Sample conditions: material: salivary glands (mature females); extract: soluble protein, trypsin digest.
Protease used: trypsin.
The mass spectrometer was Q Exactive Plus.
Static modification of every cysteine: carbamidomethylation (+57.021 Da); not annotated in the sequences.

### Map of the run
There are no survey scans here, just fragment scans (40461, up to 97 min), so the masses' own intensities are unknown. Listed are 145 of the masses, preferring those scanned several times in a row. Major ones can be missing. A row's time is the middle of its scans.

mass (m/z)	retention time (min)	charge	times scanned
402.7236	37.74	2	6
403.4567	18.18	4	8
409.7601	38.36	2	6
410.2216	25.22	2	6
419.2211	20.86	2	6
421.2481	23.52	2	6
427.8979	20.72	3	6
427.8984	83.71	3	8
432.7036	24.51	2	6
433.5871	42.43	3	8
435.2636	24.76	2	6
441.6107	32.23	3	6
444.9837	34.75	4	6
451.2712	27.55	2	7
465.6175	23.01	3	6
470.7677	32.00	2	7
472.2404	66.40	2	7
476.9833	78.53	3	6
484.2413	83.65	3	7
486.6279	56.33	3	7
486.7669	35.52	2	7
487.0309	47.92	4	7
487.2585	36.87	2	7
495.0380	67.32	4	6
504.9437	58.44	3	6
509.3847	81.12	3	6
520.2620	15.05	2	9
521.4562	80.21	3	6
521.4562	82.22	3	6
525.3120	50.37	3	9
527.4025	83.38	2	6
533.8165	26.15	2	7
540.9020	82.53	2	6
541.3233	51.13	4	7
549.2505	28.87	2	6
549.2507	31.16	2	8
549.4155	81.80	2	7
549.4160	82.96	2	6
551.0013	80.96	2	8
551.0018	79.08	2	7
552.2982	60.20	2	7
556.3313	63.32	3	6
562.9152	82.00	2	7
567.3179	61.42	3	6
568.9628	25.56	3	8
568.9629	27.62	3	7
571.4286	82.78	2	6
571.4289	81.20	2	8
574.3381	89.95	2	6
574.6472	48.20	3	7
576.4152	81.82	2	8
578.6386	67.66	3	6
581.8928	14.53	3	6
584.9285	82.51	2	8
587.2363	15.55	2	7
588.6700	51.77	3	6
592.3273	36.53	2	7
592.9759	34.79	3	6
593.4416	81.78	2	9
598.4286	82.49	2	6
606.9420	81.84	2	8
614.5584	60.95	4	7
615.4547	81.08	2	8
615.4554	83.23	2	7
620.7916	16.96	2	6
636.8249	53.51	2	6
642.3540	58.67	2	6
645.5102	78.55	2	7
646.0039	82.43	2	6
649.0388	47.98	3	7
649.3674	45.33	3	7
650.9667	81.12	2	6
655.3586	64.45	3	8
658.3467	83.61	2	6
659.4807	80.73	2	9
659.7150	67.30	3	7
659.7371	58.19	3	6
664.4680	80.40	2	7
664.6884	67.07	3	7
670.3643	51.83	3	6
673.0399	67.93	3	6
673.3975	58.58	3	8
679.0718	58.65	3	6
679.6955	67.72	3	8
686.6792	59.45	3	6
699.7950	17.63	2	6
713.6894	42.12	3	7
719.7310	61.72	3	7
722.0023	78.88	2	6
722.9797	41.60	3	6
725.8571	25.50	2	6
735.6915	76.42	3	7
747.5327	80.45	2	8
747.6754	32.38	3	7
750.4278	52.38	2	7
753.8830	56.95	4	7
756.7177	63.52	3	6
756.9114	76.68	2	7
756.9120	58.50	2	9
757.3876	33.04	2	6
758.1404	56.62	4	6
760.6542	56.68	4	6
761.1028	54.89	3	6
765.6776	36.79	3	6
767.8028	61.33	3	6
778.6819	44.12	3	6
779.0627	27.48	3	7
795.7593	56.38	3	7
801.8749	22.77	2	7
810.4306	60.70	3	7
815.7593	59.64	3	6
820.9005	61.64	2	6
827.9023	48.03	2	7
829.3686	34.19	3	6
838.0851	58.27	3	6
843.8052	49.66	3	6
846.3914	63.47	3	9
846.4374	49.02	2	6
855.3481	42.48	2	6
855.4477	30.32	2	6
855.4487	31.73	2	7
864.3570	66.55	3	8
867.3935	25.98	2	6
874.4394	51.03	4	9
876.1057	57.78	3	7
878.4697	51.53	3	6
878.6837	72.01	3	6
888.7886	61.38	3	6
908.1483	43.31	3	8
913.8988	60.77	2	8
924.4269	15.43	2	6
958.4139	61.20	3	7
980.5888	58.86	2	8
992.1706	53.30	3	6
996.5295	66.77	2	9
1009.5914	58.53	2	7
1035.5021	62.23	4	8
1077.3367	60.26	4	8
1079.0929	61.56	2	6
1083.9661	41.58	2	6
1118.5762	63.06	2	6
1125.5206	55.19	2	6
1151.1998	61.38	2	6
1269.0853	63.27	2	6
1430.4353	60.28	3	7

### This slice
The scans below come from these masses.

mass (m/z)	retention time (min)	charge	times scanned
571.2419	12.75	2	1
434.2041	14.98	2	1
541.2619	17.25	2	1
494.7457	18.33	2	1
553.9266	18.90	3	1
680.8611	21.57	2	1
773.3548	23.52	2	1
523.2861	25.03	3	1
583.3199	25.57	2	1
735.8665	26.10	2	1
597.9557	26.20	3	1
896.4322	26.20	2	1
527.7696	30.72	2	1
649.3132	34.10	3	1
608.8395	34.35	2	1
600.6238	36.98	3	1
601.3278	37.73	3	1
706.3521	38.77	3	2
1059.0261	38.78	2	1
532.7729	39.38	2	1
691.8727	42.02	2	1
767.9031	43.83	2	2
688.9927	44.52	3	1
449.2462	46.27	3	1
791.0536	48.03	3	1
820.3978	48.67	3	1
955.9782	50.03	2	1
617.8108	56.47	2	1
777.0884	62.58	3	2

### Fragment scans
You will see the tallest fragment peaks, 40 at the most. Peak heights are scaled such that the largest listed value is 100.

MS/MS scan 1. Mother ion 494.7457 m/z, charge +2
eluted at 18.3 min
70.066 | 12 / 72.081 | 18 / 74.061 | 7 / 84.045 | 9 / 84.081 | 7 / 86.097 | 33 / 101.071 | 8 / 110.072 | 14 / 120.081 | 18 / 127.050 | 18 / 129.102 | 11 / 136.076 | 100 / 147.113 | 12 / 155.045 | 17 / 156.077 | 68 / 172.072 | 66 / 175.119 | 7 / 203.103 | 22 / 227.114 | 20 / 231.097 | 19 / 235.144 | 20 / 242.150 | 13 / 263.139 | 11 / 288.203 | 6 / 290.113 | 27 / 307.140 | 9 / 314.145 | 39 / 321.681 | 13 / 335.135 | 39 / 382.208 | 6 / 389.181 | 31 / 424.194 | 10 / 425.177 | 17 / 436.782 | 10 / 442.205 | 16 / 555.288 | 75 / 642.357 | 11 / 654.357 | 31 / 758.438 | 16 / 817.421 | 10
Best candidate: GNYVLQSAH
Estimated confidence: firm
Other possibilities: -
Matched peaks: {"Imm-V": 72.081, "Imm-Q-NH3": 84.045, "Imm-L/I": 86.097, "Imm-Q": 101.071, "Imm-H": 110.072, "Imm-Y": 136.076, "b2-NH3+": 155.045, "y1+": 156.077, "b2+": 172.072, "y2+": 227.114, "internal YV-CO": 235.144, "internal LQ": 242.150, "internal YV": 263.139, "a3+": 307.140, "y3+": 314.145, "b3+": 335.135, "y4-H2O+": 424.194, "y4-NH3+": 425.177, "y4+": 442.205, "y5+": 555.288, "y6+": 654.357, "y7+": 817.421}

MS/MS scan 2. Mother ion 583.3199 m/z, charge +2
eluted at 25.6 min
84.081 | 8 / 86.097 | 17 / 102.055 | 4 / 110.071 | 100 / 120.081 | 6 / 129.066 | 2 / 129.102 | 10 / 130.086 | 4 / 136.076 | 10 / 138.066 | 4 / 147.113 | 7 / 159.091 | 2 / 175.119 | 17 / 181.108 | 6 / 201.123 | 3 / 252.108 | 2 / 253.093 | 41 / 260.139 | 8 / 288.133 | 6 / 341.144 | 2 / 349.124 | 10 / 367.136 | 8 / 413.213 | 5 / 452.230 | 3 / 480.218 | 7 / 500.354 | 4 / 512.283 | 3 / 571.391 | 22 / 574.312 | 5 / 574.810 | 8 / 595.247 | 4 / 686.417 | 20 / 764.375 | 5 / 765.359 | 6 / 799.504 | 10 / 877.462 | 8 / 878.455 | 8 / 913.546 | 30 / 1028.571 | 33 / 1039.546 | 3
Best candidate: HDNIDAVIIR
Estimated confidence: firm
Other possibilities: -
Matched peaks: {"Imm-L/I": 86.097, "Imm-H": 110.071, "y1+": 175.119, "b2+": 253.093, "b3-H2O+": 349.124, "b3+": 367.136, "b4+": 480.218, "y4+": 500.354, "y5+": 571.391, "p-H2O++": 574.312, "p-NH3++": 574.810, "b5+": 595.247, "y6+": 686.417, "b7+": 765.359, "y7+": 799.504, "y8+": 913.546, "y9+": 1028.571}

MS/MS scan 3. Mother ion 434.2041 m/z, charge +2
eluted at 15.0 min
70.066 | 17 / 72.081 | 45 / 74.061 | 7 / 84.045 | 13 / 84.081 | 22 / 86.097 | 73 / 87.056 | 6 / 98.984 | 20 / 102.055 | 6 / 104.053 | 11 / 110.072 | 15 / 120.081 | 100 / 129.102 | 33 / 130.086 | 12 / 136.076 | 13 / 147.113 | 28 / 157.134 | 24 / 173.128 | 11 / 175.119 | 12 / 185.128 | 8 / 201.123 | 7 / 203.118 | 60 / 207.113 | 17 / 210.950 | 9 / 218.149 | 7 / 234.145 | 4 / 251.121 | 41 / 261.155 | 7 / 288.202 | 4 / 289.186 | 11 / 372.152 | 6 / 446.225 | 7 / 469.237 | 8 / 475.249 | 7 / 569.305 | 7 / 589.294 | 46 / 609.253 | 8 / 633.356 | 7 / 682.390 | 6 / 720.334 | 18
Best candidate: FMNADAAK
Estimated confidence: good
Other possibilities: -
Matched peaks: {"Imm-K-NH3": 84.081, "Imm-N": 87.056, "Imm-M": 104.053, "Imm-F": 120.081, "y1-H2O+": 129.102, "y1-NH3+": 130.086, "y1+": 147.113, "y2-NH3+": 201.123, "y2+": 218.149, "a2+": 251.121, "y3+": 289.186, "internal NADA": 372.152, "y5+": 475.249, "y6+": 589.294, "y7+": 720.334}

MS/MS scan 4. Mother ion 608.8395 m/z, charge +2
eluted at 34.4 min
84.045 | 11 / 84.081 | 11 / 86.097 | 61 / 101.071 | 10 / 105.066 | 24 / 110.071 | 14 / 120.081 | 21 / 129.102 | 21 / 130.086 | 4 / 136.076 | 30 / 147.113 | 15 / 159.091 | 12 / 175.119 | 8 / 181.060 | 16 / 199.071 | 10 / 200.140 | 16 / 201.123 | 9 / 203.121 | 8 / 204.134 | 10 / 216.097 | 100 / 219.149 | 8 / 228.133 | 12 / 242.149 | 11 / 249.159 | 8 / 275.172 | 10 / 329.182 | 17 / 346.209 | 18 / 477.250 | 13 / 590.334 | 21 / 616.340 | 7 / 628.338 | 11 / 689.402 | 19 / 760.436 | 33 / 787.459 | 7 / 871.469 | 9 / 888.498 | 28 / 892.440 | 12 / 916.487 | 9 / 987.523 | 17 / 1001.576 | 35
Best candidate: SQIQAVIMAAGK
Estimated confidence: firm
Other possibilities: -
Matched peaks: {"Imm-Q-NH3": 84.045, "Imm-K-NH3": 84.081, "Imm-L/I": 86.097, "Imm-Q": 101.071, "y1-H2O+": 129.102, "y1-NH3+": 130.086, "y1+": 147.113, "b2-NH3+": 199.071, "y2+": 204.134, "b2+": 216.097, "internal QI": 242.149, "y3+": 275.172, "b3+": 329.182, "y4+": 346.209, "y5+": 477.250, "y6+": 590.334, "y7+": 689.402, "y8+": 760.436, "b8+": 871.469, "y9+": 888.498, "y10+": 1001.576}

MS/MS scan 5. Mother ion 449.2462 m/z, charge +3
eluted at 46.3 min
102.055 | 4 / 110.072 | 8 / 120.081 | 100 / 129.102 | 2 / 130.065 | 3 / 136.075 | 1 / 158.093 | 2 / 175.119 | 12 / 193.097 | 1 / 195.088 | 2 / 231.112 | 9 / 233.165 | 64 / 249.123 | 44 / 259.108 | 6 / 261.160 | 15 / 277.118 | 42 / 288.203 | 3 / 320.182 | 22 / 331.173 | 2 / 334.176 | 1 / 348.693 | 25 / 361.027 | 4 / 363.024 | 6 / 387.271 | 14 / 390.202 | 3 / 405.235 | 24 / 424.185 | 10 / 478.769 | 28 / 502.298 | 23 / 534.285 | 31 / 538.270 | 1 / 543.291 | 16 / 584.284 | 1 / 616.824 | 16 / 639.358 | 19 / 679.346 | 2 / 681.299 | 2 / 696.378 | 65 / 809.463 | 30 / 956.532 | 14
Best candidate: LFEFLGHDVLR
Estimated confidence: firm
Other possibilities: -
Matched peaks: {"Imm-E": 102.055, "Imm-H": 110.072, "Imm-F": 120.081, "y1-NH3+": 158.093, "y1+": 175.119, "internal GH": 195.088, "a2+": 233.165, "internal FE-CO": 249.123, "internal FE-H2O": 259.108, "b2+": 261.160, "internal FE": 277.118, "y2+": 288.203, "y5++": 320.182, "y6++": 348.693, "y3+": 387.271, "b3+": 390.202, "y7++": 405.235, "internal FEF": 424.185, "y8++": 478.769, "y4+": 502.298, "y9-H2O++": 534.285, "y9++": 543.291, "y10++": 616.824, "y5+": 639.358, "y6-NH3+": 679.346, "y6+": 696.378, "y7+": 809.463, "y8+": 956.532}

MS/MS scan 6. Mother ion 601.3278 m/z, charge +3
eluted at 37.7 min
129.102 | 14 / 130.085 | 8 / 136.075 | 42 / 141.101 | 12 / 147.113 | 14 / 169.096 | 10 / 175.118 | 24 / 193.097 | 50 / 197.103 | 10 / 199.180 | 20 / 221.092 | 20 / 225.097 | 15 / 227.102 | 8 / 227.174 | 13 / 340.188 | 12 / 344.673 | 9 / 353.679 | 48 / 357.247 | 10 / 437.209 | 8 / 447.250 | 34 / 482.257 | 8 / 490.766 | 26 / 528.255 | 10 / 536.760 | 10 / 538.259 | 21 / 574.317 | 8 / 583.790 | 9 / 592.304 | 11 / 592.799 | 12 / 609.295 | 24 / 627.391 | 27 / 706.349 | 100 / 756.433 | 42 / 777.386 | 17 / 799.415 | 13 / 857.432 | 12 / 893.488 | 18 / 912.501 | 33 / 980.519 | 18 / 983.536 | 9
Best candidate: ILEDKELALAPATFDR
Estimated confidence: firm
Other possibilities: -
Matched peaks: {"y1+": 175.118, "a2+": 199.180, "b2+": 227.174, "y6-H2O++": 344.673, "y6++": 353.679, "y3+": 437.209, "y4+": 538.259, "y5+": 609.295, "y6+": 706.349, "y7+": 777.386, "b8+": 912.501}

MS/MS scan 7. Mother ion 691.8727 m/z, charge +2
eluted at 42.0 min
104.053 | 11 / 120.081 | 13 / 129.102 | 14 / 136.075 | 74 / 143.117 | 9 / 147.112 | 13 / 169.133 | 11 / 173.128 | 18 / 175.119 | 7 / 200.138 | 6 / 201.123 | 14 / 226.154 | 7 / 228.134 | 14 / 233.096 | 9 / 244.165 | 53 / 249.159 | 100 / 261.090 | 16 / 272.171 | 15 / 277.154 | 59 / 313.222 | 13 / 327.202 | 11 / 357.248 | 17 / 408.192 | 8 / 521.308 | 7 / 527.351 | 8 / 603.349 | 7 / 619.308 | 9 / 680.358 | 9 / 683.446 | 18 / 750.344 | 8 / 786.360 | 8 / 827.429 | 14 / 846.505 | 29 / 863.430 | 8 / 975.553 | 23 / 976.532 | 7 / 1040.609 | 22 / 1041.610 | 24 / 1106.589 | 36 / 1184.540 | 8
Best candidate: YLMEYGVAVIPK
Estimated confidence: firm
Other possibilities: -
Matched peaks: {"Imm-M": 104.053, "y1-H2O+": 129.102, "Imm-Y": 136.075, "y1+": 147.112, "y2-H2O+": 226.154, "internal GVA": 228.134, "internal ME-CO": 233.096, "y2+": 244.165, "a2+": 249.159, "internal ME": 261.090, "b2+": 277.154, "internal GVAV": 327.202, "y3+": 357.248, "b3+": 408.192, "y5+": 527.351, "y7+": 683.446, "y8+": 846.505, "y9+": 975.553, "y10+": 1106.589}

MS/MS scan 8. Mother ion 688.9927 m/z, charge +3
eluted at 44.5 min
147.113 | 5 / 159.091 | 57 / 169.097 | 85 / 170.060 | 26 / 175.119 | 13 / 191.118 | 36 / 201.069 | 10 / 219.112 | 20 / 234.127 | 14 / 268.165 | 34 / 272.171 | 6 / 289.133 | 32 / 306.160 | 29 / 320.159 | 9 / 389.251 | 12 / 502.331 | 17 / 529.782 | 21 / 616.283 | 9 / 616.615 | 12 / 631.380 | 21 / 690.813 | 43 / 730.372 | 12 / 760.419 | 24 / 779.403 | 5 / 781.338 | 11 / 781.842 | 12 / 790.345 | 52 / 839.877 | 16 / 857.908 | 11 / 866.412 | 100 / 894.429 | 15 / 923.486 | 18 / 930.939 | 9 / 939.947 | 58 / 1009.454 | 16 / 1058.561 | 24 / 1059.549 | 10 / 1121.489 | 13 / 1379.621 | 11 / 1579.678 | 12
Best candidate: WFGTDRDYTYEELLTR
Estimated confidence: firm
Other possibilities: -
Matched peaks: {"Imm-W": 159.091, "y1+": 175.119, "a2+": 306.160, "y3+": 389.251, "y4+": 502.331, "y5+": 631.380, "y6+": 760.419, "y14++": 866.412, "y7+": 923.486, "y15-H2O++": 930.939, "y15++": 939.947}

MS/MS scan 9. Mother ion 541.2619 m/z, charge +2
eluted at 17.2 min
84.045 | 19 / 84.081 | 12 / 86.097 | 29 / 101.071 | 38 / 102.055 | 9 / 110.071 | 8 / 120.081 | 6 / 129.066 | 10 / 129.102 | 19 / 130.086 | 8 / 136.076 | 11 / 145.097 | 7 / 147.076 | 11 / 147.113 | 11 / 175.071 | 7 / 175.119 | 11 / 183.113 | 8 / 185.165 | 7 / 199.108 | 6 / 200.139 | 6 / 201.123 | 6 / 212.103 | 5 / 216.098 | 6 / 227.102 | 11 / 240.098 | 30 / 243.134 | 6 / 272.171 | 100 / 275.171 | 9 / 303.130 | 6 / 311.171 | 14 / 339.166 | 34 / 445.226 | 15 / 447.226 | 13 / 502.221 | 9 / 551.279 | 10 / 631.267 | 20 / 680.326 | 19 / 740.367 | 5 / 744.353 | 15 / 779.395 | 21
Best candidate: SSQVEFEGAK
Estimated confidence: firm
Other possibilities: -
Matched peaks: {"Imm-E-H2O": 84.045, "Imm-K-NH3": 84.081, "Imm-Q": 101.071, "Imm-E": 102.055, "Imm-F": 120.081, "y1-H2O+": 129.102, "y1-NH3+": 130.086, "a2+": 147.076, "y1+": 147.113, "b2+": 175.071, "y2-H2O+": 200.139, "y2-NH3+": 201.123, "y3+": 275.171, "b3+": 303.130, "y8-H2O++": 445.226, "y5+": 551.279, "y6+": 680.326, "y7+": 779.395}

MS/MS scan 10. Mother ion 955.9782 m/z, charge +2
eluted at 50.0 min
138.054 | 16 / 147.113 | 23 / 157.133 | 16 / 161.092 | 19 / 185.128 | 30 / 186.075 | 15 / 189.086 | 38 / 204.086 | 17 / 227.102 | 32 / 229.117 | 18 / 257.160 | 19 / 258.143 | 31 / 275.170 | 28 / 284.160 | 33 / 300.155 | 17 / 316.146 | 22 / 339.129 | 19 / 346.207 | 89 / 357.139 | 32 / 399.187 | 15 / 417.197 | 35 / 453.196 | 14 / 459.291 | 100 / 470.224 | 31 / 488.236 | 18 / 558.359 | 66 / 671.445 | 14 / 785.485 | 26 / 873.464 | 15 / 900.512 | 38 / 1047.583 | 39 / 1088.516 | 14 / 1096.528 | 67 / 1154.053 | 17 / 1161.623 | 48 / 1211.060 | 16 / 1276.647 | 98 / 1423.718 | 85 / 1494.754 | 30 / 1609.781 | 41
Best candidate: TSIDAFDNFDNIVLAQK
Estimated confidence: firm
Other possibilities: -
Matched peaks: {"y1+": 147.113, "internal LA-CO": 157.133, "a2+": 161.092, "internal LA": 185.128, "b2+": 189.086, "internal ID": 229.117, "y2-H2O+": 257.160, "y2-NH3+": 258.143, "y2+": 275.170, "b3-H2O+": 284.160, "internal IDA": 300.155, "y3+": 346.207, "b4-H2O+": 399.187, "b4+": 417.197, "y4+": 459.291, "b5-H2O+": 470.224, "b5+": 488.236, "y5+": 558.359, "y6+": 671.445, "y7+": 785.485, "y8+": 900.512, "y9+": 1047.583, "y10+": 1161.623, "y11+": 1276.647, "y12+": 1423.718, "y13+": 1494.754, "y14+": 1609.781}

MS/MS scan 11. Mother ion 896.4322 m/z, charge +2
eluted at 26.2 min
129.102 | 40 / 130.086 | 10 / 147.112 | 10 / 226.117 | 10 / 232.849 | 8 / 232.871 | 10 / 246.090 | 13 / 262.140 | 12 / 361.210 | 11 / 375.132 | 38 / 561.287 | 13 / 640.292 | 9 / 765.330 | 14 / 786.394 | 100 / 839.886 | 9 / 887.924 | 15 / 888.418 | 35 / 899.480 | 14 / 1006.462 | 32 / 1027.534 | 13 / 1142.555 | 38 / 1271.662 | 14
Best candidate: MNEFKDQLPQAEVDK
Estimated confidence: firm
Other possibilities: -
Matched peaks: {"y1-H2O+": 129.102, "y1-NH3+": 130.086, "y1+": 147.112, "internal PQ": 226.117, "b2+": 246.090, "y2+": 262.140, "y3+": 361.210, "b3+": 375.132, "y5+": 561.287, "internal PQAEVD": 640.292, "b6+": 765.330, "y7+": 786.394, "p-NH3++": 887.924, "y8+": 899.480, "b8+": 1006.462, "y9+": 1027.534, "y10+": 1142.555}

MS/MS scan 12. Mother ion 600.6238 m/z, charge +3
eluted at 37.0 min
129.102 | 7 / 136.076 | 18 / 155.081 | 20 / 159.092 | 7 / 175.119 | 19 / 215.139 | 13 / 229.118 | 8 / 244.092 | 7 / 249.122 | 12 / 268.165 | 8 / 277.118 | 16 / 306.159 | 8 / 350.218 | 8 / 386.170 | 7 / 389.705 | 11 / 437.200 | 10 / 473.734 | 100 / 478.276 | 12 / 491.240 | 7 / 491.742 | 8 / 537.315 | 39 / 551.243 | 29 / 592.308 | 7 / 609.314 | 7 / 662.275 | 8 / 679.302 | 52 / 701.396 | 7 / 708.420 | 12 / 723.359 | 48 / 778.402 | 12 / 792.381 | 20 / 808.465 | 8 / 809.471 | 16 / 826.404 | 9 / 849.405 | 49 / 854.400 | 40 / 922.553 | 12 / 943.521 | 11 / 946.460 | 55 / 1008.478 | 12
Best candidate: VLHQMGGMPGLQNMMR
Estimated confidence: firm
Other possibilities: -
Matched peaks: {"internal PG": 155.081, "y1+": 175.119, "internal PGL": 268.165, "y2+": 306.159, "b3+": 350.218, "y3+": 437.200, "y8++": 473.734, "b4+": 478.276, "y4+": 551.243, "b5+": 609.314, "y5-NH3+": 662.275, "y5+": 679.302, "b7+": 723.359, "y6+": 792.381, "a8+": 826.404, "y7+": 849.405, "b8+": 854.400, "y8+": 946.460, "b10+": 1008.478}

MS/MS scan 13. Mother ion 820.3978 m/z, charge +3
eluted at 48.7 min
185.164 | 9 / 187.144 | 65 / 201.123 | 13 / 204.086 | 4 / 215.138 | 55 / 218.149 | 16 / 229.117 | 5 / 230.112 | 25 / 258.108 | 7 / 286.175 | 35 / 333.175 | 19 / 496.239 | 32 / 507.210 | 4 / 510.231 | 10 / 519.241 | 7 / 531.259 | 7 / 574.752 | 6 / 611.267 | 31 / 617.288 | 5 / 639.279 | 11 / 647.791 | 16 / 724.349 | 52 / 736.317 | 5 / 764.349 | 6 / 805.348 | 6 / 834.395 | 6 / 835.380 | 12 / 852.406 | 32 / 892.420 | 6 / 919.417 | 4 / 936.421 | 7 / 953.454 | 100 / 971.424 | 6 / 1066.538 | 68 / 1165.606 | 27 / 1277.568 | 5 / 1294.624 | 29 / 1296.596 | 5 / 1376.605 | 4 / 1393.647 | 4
Best candidate: TLAMNSGFNTQEVITQLDYDAK
Estimated confidence: firm
Other possibilities: -
Matched peaks: {"a2+": 187.144, "y2-NH3+": 201.123, "b2+": 215.138, "y2+": 218.149, "internal EV": 229.117, "internal TQ": 230.112, "internal QE": 258.108, "b3+": 286.175, "y3+": 333.175, "y4+": 496.239, "internal LDYD": 507.210, "b5+": 531.259, "y5+": 611.267, "y6+": 724.349, "b8-NH3+": 805.348, "y7-H2O+": 834.395, "y7-NH3+": 835.380, "y7+": 852.406, "b9+": 936.421, "y8+": 953.454, "y9+": 1066.538, "y10+": 1165.606, "b13-NH3+": 1376.605, "b13+": 1393.647}

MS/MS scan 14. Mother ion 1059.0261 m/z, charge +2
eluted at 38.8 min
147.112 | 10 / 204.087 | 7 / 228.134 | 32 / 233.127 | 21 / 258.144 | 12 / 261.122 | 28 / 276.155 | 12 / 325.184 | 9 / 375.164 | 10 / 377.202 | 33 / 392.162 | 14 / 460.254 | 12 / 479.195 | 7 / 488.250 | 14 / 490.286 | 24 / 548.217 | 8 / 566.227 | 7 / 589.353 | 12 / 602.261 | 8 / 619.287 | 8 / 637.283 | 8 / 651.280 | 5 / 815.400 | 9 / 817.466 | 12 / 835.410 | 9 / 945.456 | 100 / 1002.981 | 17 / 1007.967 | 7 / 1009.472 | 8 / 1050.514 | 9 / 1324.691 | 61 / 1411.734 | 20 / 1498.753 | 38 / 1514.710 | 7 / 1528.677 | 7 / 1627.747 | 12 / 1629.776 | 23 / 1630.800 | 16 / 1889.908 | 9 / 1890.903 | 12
Best candidate: INPYMSSPCHIEVVLTEK
Estimated confidence: firm
Other possibilities: -
Matched peaks: {"y1+": 147.112, "b2+": 228.134, "internal PY-CO": 233.127, "y2-H2O+": 258.144, "internal PY": 261.122, "y2+": 276.155, "b3+": 325.184, "internal NPY": 375.164, "y3+": 377.202, "internal PYM": 392.162, "a4+": 460.254, "internal PYMS": 479.195, "b4+": 488.250, "y4+": 490.286, "internal PYMSS": 566.227, "y5+": 589.353, "b5-NH3+": 602.261, "b5+": 619.287, "y14++": 815.400, "y7+": 817.466, "y16++": 945.456, "p-NH3++": 1050.514, "y11+": 1324.691, "y12+": 1411.734, "y13+": 1498.753, "b13+": 1528.677, "b14+": 1627.747, "y16+": 1889.908, "y16+ isotope": 1890.903}

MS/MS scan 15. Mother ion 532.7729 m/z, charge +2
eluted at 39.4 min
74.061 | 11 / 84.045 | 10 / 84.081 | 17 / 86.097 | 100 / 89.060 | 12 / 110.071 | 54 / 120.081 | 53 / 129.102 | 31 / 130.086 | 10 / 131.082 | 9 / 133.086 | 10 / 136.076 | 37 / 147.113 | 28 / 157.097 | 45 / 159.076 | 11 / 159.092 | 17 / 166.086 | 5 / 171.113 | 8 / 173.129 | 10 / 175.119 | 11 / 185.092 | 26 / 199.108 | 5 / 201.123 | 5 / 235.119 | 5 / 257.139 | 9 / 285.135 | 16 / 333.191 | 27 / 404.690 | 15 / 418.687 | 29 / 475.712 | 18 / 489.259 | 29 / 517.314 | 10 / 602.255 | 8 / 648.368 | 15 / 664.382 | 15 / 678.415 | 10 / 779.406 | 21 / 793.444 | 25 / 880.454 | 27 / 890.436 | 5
Best candidate: SPTDFALWK
Estimated confidence: firm
Other possibilities: -
Matched peaks: {"Imm-T": 74.061, "Imm-K-NH3": 84.081, "Imm-L/I": 86.097, "Imm-F": 120.081, "y1-H2O+": 129.102, "y1-NH3+": 130.086, "y1+": 147.113, "a2+": 157.097, "Imm-W": 159.092, "internal PT-CO": 171.113, "b2+": 185.092, "internal PT": 199.108, "y2+": 333.191, "y8++": 489.259, "y4+": 517.314, "y5+": 664.382, "y6+": 779.406, "y7+": 880.454}

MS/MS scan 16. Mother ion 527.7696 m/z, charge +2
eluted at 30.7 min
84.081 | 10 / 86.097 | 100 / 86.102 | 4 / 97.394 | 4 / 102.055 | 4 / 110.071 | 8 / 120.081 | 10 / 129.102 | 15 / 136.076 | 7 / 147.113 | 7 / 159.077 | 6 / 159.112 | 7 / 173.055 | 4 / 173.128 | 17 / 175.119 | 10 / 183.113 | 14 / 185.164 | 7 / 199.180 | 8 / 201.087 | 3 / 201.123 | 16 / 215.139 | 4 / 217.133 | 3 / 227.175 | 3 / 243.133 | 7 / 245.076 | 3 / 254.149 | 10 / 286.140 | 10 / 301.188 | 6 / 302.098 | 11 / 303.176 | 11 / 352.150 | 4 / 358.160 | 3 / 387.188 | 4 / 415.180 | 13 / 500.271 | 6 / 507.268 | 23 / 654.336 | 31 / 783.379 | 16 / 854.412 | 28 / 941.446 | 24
Best candidate: LSAEFGQFR
Estimated confidence: firm
Other possibilities: -
Matched peaks: {"Imm-L/I": 86.097, "Imm-E": 102.055, "Imm-F": 120.081, "internal SA": 159.077, "a2+": 173.128, "y1+": 175.119, "b2-H2O+": 183.113, "internal AE": 201.087, "b2+": 201.123, "b3-H2O+": 254.149, "y4+": 507.268, "y5+": 654.336, "y6+": 783.379, "y7+": 854.412, "y8+": 941.446}

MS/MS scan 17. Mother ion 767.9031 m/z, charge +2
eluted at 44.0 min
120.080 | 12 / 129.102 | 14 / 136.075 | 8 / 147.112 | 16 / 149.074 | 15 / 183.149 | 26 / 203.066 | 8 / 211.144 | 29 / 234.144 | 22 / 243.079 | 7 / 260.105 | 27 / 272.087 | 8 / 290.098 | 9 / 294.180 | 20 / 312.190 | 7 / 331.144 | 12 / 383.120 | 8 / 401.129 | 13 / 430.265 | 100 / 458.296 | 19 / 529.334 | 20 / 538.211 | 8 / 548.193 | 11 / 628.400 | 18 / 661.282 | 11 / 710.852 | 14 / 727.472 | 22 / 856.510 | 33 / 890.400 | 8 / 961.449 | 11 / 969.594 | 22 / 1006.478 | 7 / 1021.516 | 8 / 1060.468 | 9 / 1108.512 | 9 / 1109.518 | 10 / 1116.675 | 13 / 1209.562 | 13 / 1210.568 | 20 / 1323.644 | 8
Best candidate: LPITFAEDLDEAAK selected as M+2
Estimated confidence: good
Other possibilities: -
Matched peaks: {"Imm-F": 120.080, "y1-H2O+": 129.102, "y1+": 147.112, "a2+": 183.149, "b2+": 211.144, "y8+": 890.400, "y9+": 961.449, "y10+": 1108.512, "y10+ isotope": 1109.518, "y11+": 1209.562, "y11+ isotope": 1210.568}

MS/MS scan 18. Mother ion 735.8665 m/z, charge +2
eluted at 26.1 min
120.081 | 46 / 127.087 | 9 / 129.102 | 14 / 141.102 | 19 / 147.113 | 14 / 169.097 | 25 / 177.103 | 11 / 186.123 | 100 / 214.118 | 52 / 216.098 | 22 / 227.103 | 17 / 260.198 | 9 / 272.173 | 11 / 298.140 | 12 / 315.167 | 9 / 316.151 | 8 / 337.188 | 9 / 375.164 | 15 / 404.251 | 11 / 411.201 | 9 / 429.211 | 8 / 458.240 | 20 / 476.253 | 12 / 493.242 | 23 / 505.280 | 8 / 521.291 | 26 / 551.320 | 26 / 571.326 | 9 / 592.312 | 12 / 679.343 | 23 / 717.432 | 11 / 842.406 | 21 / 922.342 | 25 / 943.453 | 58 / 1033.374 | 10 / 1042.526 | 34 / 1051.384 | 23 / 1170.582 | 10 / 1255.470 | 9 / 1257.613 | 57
Best candidate: NVSQVTYSVGAMSK
Estimated confidence: firm
Other possibilities: -
Matched peaks: {"y1-H2O+": 129.102, "y1+": 147.113, "a2+": 186.123, "b2+": 214.118, "internal SQ": 216.098, "internal VSQ": 315.167, "b4-H2O+": 411.201, "b4+": 429.211, "y5+": 493.242, "y6+": 592.312, "y7+": 679.343, "y8+": 842.406, "y9+": 943.453, "y10+": 1042.526, "y11+": 1170.582, "y12+": 1257.613}

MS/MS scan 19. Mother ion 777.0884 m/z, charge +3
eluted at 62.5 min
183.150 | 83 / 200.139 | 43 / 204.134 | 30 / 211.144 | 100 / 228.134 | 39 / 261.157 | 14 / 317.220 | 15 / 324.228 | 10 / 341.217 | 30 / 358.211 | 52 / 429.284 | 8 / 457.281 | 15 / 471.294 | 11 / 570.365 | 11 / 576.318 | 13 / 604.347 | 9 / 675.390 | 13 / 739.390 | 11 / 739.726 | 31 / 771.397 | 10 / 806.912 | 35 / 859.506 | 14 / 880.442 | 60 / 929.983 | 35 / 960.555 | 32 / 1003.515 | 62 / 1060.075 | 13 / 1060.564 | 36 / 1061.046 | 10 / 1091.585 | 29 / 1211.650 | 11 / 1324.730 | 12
Best candidate: IPIFVFGPETHMTAIVGMALGK
Estimated confidence: firm
Other possibilities: -
Matched peaks: {"a2+": 183.150, "y2+": 204.134, "b2+": 211.144, "internal IF": 261.157, "y3+": 317.220, "b3+": 324.228, "internal AIVG": 341.217, "internal PIF": 358.211, "internal PIFV": 457.281, "b4+": 471.294, "b5+": 570.365, "y6+": 576.318, "internal PIFVF": 604.347, "y7+": 675.390, "y21+++": 739.390, "b14++": 771.397, "y16++": 806.912, "y9+": 859.506, "y17++": 880.442, "y18++": 929.983, "y10+": 960.555, "y19++": 1003.515, "y11+": 1091.585}

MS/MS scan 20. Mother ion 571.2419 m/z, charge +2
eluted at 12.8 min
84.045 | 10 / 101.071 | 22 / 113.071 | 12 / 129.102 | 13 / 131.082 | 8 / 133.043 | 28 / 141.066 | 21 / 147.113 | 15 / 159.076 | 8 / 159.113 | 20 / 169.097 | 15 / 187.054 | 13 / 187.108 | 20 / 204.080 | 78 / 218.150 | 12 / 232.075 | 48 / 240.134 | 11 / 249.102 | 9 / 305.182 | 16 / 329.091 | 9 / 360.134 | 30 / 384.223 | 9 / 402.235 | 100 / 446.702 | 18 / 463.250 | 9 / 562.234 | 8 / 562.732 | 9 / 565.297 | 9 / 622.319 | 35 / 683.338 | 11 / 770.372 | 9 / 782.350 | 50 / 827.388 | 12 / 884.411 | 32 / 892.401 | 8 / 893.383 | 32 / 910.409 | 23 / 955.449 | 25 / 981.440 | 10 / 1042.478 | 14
Best candidate: CAQCGYPSAK
Estimated confidence: firm
Other possibilities: -
Matched peaks: {"Imm-Q-NH3": 84.045, "Imm-Q": 101.071, "y1-H2O+": 129.102, "internal SA-CO": 131.082, "a1+": 133.043, "internal SA-H2O": 141.066, "y1+": 147.113, "internal SA": 159.076, "a2+": 204.080, "y2+": 218.150, "b2+": 232.075, "y3+": 305.182, "b3+": 360.134, "y4-H2O+": 384.223, "y4+": 402.235, "y8-H2O++": 446.702, "p-H2O++": 562.234, "p-NH3++": 562.732, "y5+": 565.297, "y6+": 622.319, "y7+": 782.350, "y8-H2O+": 892.401, "y8-NH3+": 893.383, "y8+": 910.409, "y9+": 981.440}

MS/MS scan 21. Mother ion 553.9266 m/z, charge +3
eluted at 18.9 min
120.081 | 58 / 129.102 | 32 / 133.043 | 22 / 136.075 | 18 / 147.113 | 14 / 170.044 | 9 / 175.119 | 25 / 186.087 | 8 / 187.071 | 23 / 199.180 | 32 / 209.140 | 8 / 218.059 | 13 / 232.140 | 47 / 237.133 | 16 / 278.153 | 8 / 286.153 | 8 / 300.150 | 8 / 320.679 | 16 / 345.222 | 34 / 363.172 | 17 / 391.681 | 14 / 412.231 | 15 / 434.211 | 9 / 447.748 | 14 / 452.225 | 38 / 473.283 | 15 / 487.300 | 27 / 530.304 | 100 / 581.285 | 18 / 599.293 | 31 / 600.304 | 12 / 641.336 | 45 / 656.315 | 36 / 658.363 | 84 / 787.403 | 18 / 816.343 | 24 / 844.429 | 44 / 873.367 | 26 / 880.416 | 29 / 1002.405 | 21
Best candidate: HVNTFGCGEQGQLGR
Estimated confidence: firm
Other possibilities: -
Matched peaks: {"Imm-F": 120.081, "Imm-C(cam)": 133.043, "y1+": 175.119, "internal QG": 186.087, "internal GE": 187.071, "a2+": 209.140, "internal GC": 218.059, "y2+": 232.140, "b2+": 237.133, "b5++": 300.150, "y3+": 345.222, "b4-H2O+": 434.211, "b4+": 452.225, "y4+": 473.283, "y5+": 530.304, "b5-H2O+": 581.285, "b5+": 599.293, "y6-NH3+": 641.336, "b6+": 656.315, "y6+": 658.363, "y7+": 787.403, "b7+": 816.343, "y8+": 844.429, "b8+": 873.367, "b9+": 1002.405}

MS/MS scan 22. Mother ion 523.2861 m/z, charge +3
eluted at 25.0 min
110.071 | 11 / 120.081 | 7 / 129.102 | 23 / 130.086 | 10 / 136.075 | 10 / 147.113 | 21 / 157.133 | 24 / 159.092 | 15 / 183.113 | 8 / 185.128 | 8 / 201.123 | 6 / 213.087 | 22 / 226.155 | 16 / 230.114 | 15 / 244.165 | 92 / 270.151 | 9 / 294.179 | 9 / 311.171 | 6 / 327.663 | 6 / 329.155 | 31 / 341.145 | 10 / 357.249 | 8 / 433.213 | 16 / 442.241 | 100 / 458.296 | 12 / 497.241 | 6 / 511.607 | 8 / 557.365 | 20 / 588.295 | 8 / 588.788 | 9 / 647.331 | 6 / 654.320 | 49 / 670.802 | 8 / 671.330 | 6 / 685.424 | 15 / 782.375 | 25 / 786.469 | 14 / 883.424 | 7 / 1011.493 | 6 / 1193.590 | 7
Best candidate: RGDIPDQTQVTIPK
Estimated confidence: firm
Other possibilities: -
Matched peaks: {"y1-H2O+": 129.102, "y1-NH3+": 130.086, "y1+": 147.113, "internal VT-H2O": 183.113, "internal VT": 201.123, "internal PD": 213.087, "y2-H2O+": 226.155, "internal QT": 230.114, "y2+": 244.165, "b5++": 270.151, "b6++": 327.663, "b3+": 329.155, "internal PDQ": 341.145, "y3+": 357.249, "b8-H2O++": 433.213, "b4+": 442.241, "y4+": 458.296, "b9-H2O++": 497.241, "y5+": 557.365, "b6+": 654.320, "y6+": 685.424, "b7+": 782.375, "y7+": 786.469, "b8+": 883.424, "b9+": 1011.493, "b11-H2O+": 1193.590}

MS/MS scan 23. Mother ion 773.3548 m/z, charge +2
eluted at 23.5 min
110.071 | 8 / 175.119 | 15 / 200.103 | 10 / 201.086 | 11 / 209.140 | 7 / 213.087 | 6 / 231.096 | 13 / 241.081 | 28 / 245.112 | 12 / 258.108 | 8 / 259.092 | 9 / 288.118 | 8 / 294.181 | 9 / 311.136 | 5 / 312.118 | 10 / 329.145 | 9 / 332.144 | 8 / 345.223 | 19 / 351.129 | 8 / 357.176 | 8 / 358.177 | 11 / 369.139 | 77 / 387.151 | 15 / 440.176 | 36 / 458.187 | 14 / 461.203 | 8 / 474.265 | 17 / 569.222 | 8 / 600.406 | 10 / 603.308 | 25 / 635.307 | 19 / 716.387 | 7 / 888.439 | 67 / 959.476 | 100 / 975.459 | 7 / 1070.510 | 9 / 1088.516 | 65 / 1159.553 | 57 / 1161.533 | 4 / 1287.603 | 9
Best candidate: no confident match

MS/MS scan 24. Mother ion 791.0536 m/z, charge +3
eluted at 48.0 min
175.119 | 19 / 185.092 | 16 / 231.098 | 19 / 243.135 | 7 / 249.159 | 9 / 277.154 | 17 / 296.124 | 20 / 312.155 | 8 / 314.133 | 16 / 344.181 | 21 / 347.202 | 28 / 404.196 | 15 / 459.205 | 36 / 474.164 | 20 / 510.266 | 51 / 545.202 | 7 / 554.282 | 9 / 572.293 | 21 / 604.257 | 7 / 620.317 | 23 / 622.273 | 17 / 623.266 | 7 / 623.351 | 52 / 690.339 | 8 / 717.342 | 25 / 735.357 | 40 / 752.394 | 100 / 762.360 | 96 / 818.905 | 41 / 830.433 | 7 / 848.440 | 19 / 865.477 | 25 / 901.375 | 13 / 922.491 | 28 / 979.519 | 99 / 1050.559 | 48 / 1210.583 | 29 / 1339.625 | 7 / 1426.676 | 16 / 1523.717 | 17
Best candidate: LDTELYLPSECAGGIELYTAR
Estimated confidence: firm
Other possibilities: -
Matched peaks: {"y1+": 175.119, "internal PS": 185.092, "internal TE": 231.098, "internal EL": 243.135, "internal LY-CO": 249.159, "internal LY": 277.154, "internal PSE-H2O": 296.124, "b3-H2O+": 312.155, "internal PSE": 314.133, "internal TEL": 344.181, "y3+": 347.202, "b4+": 459.205, "internal PSEC": 474.164, "y4+": 510.266, "internal PSECA": 545.202, "b5-H2O+": 554.282, "b5+": 572.293, "y5+": 623.351, "b6-H2O+": 717.342, "b6+": 735.357, "y6+": 752.394, "y14++": 762.360, "y15++": 818.905, "b7-H2O+": 830.433, "b7+": 848.440, "y7+": 865.477, "y8+": 922.491, "y9+": 979.519, "y10+": 1050.559, "y11+": 1210.583, "y12+": 1339.625, "y13+": 1426.676, "y14+": 1523.717}

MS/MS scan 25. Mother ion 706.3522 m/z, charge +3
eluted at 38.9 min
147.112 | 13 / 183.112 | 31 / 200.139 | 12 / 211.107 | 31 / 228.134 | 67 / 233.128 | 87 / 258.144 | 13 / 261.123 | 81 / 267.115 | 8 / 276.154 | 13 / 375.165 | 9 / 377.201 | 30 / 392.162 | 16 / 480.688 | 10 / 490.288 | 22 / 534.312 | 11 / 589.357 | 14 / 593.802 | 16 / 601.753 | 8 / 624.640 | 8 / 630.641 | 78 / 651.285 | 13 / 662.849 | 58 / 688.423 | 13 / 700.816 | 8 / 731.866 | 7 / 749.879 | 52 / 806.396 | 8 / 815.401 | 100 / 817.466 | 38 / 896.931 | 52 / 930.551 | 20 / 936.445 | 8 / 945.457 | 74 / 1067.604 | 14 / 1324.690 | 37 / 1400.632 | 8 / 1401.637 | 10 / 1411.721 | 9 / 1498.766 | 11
Same neutral mass as scan 14, in a different charge state and at about the same time. Recurring here: scan 14's y4+, y5+, y7+, y11+, y12+, y13+, y14++ and y16++.
Best candidate: INPYMSSPCHIEVVLTEK
Estimated confidence: firm
Other possibilities: -
Matched peaks: {"y1+": 147.112, "a2+": 200.139, "b2-NH3+": 211.107, "b2+": 228.134, "internal PY-CO": 233.128, "y2-H2O+": 258.144, "internal PY": 261.123, "y2+": 276.154, "internal NPY": 375.165, "y3+": 377.201, "internal PYM": 392.162, "y4+": 490.288, "y9++": 534.312, "y5+": 589.357, "y16+++": 630.641, "y11++": 662.849, "y6+": 688.423, "y13++": 749.879, "y14-H2O++": 806.396, "y14++": 815.401, "y7+": 817.466, "y15++": 896.931, "y8+": 930.551, "y16-H2O++": 936.445, "y16++": 945.457, "y9+": 1067.604, "y11+": 1324.690, "y12+": 1411.721, "y13+": 1498.766}

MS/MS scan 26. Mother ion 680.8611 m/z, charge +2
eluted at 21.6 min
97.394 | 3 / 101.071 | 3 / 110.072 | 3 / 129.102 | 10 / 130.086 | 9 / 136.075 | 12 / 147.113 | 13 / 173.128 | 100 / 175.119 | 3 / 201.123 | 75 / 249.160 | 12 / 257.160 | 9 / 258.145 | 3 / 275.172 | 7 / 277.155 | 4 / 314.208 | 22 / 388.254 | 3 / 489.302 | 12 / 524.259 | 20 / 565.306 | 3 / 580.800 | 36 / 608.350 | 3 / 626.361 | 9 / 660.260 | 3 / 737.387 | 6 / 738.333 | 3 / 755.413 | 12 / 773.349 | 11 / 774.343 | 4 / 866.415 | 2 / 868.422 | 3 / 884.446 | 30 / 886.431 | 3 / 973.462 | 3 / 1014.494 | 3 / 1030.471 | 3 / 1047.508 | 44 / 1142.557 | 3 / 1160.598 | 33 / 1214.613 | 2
Best candidate: SILYEEHTIQK
Estimated confidence: firm
Other possibilities: -
Matched peaks: {"Imm-Q": 101.071, "Imm-H": 110.072, "y1-H2O+": 129.102, "y1-NH3+": 130.086, "Imm-Y": 136.075, "y1+": 147.113, "a2+": 173.128, "b2+": 201.123, "internal LY-CO": 249.160, "y2-H2O+": 257.160, "y2-NH3+": 258.145, "y2+": 275.172, "internal LY": 277.155, "b3+": 314.208, "y3+": 388.254, "y4+": 489.302, "y8++": 524.259, "y9++": 580.800, "y5-H2O+": 608.350, "y5+": 626.361, "y6-H2O+": 737.387, "y6+": 755.413, "y7+": 884.446, "b8+": 973.462, "y8+": 1047.508, "y9+": 1160.598, "b10+": 1214.613}

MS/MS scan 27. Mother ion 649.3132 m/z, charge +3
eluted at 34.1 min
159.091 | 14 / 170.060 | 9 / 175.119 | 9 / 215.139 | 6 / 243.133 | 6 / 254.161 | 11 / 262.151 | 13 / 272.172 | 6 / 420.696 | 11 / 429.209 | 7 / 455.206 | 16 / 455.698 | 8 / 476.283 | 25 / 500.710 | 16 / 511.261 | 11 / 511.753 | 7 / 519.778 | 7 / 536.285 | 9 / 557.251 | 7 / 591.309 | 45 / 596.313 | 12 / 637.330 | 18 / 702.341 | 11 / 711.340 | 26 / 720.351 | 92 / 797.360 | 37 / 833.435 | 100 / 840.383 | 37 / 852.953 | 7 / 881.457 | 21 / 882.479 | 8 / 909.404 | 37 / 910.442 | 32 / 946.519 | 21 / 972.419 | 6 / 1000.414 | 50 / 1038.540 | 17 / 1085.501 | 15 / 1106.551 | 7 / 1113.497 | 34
Best candidate: RPSPSADECLIEDTLSR
Estimated confidence: firm
Other possibilities: -
Matched peaks: {"y1+": 175.119, "internal TL": 215.139, "internal IE": 243.133, "b2+": 254.161, "y2+": 262.151, "b8++": 420.696, "y4+": 476.283, "b9++": 500.710, "b10++": 557.251, "y5+": 591.309, "b6+": 596.313, "y6-H2O+": 702.341, "b7+": 711.340, "y6+": 720.351, "y7+": 833.435, "b8+": 840.383, "y8+": 946.519, "a9+": 972.419, "b9+": 1000.414, "a10+": 1085.501, "y9+": 1106.551, "b10+": 1113.497}

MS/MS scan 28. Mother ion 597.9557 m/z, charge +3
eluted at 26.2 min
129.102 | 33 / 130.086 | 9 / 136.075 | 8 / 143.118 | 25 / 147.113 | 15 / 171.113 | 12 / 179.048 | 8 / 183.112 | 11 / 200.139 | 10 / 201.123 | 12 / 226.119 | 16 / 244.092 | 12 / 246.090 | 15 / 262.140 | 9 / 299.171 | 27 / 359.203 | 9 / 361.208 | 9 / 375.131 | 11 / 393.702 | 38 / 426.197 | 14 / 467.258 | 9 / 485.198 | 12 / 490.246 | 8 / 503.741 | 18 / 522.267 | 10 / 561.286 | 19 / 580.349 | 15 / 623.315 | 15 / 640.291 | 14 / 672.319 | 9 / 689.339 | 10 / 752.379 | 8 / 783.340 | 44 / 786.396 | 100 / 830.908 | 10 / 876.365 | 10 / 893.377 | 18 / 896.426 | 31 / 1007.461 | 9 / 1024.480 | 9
The same neutral mass as scan 11, in a different charge state and at about the same time. Shared peaks include scan 11's b2+, b3+, y1+, y2+, y3+, y5+ and y7+.
Best candidate: MNEFKDQLPQAEVDK
Estimated confidence: firm
Other possibilities: -
Matched peaks: {"y1-H2O+": 129.102, "y1-NH3+": 130.086, "y1+": 147.113, "internal PQ": 226.119, "internal NE": 244.092, "b2+": 246.090, "y2+": 262.140, "y3+": 361.208, "b3+": 375.131, "y7++": 393.702, "internal PQAE": 426.197, "internal QLPQ": 467.258, "y4+": 490.246, "b8++": 503.741, "y5+": 561.286, "internal PQAEVD": 640.291, "y6-NH3+": 672.319, "y6+": 689.339, "y7+": 786.396, "y14++": 830.908, "b7-NH3+": 876.365, "b7+": 893.377, "p++": 896.426}

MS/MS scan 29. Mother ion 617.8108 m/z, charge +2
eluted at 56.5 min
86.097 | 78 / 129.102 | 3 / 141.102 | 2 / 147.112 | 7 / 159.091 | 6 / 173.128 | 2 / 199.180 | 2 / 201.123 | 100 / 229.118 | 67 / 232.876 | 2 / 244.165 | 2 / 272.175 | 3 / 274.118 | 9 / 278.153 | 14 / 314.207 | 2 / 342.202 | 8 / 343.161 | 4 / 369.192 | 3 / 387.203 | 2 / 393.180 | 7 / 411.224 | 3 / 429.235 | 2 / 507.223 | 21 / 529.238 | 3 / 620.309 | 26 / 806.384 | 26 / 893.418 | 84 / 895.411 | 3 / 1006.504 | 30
Best candidate: DLISWINDMK
Estimated confidence: firm
Other possibilities: -
Matched peaks: {"Imm-L/I": 86.097, "y1-H2O+": 129.102, "y1+": 147.112, "Imm-W": 159.091, "a2+": 201.123, "b2+": 229.118, "internal SW": 274.118, "y2+": 278.153, "a3+": 314.207, "b3+": 342.202, "internal IND": 343.161, "internal ISW-H2O": 369.192, "internal ISW": 387.203, "y3+": 393.180, "b4-H2O+": 411.224, "b4+": 429.235, "y4+": 507.223, "internal WIND": 529.238, "y5+": 620.309, "y6+": 806.384, "y7+": 893.418, "y8+": 1006.504}

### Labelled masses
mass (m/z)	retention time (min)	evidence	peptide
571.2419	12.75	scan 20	CAQCGYPSAK
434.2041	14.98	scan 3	FMNADAAK
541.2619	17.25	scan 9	SSQVEFEGAK
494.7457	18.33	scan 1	GNYVLQSAH
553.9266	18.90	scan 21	HVNTFGCGEQGQLGR
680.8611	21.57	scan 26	SILYEEHTIQK
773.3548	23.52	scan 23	no label
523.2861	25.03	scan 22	RGDIPDQTQVTIPK
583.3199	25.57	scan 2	HDNIDAVIIR
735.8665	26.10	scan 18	NVSQVTYSVGAMSK
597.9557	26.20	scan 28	MNEFKDQLPQAEVDK
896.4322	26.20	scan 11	MNEFKDQLPQAEVDK
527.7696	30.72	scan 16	LSAEFGQFR
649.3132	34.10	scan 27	RPSPSADECLIEDTLSR
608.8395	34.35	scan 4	SQIQAVIMAAGK
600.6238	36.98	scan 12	VLHQMGGMPGLQNMMR
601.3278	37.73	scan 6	ILEDKELALAPATFDR
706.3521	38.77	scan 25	INPYMSSPCHIEVVLTEK
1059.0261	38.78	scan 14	INPYMSSPCHIEVVLTEK
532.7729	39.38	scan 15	SPTDFALWK
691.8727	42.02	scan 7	YLMEYGVAVIPK
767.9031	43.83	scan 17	LPITFAEDLDEAAK selected as M+2
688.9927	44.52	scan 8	WFGTDRDYTYEELLTR
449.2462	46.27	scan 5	LFEFLGHDVLR
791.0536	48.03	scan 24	LDTELYLPSECAGGIELYTAR
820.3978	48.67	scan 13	TLAMNSGFNTQEVITQLDYDAK
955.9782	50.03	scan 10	TSIDAFDNFDNIVLAQK
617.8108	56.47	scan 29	DLISWINDMK
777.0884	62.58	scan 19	IPIFVFGPETHMTAIVGMALGK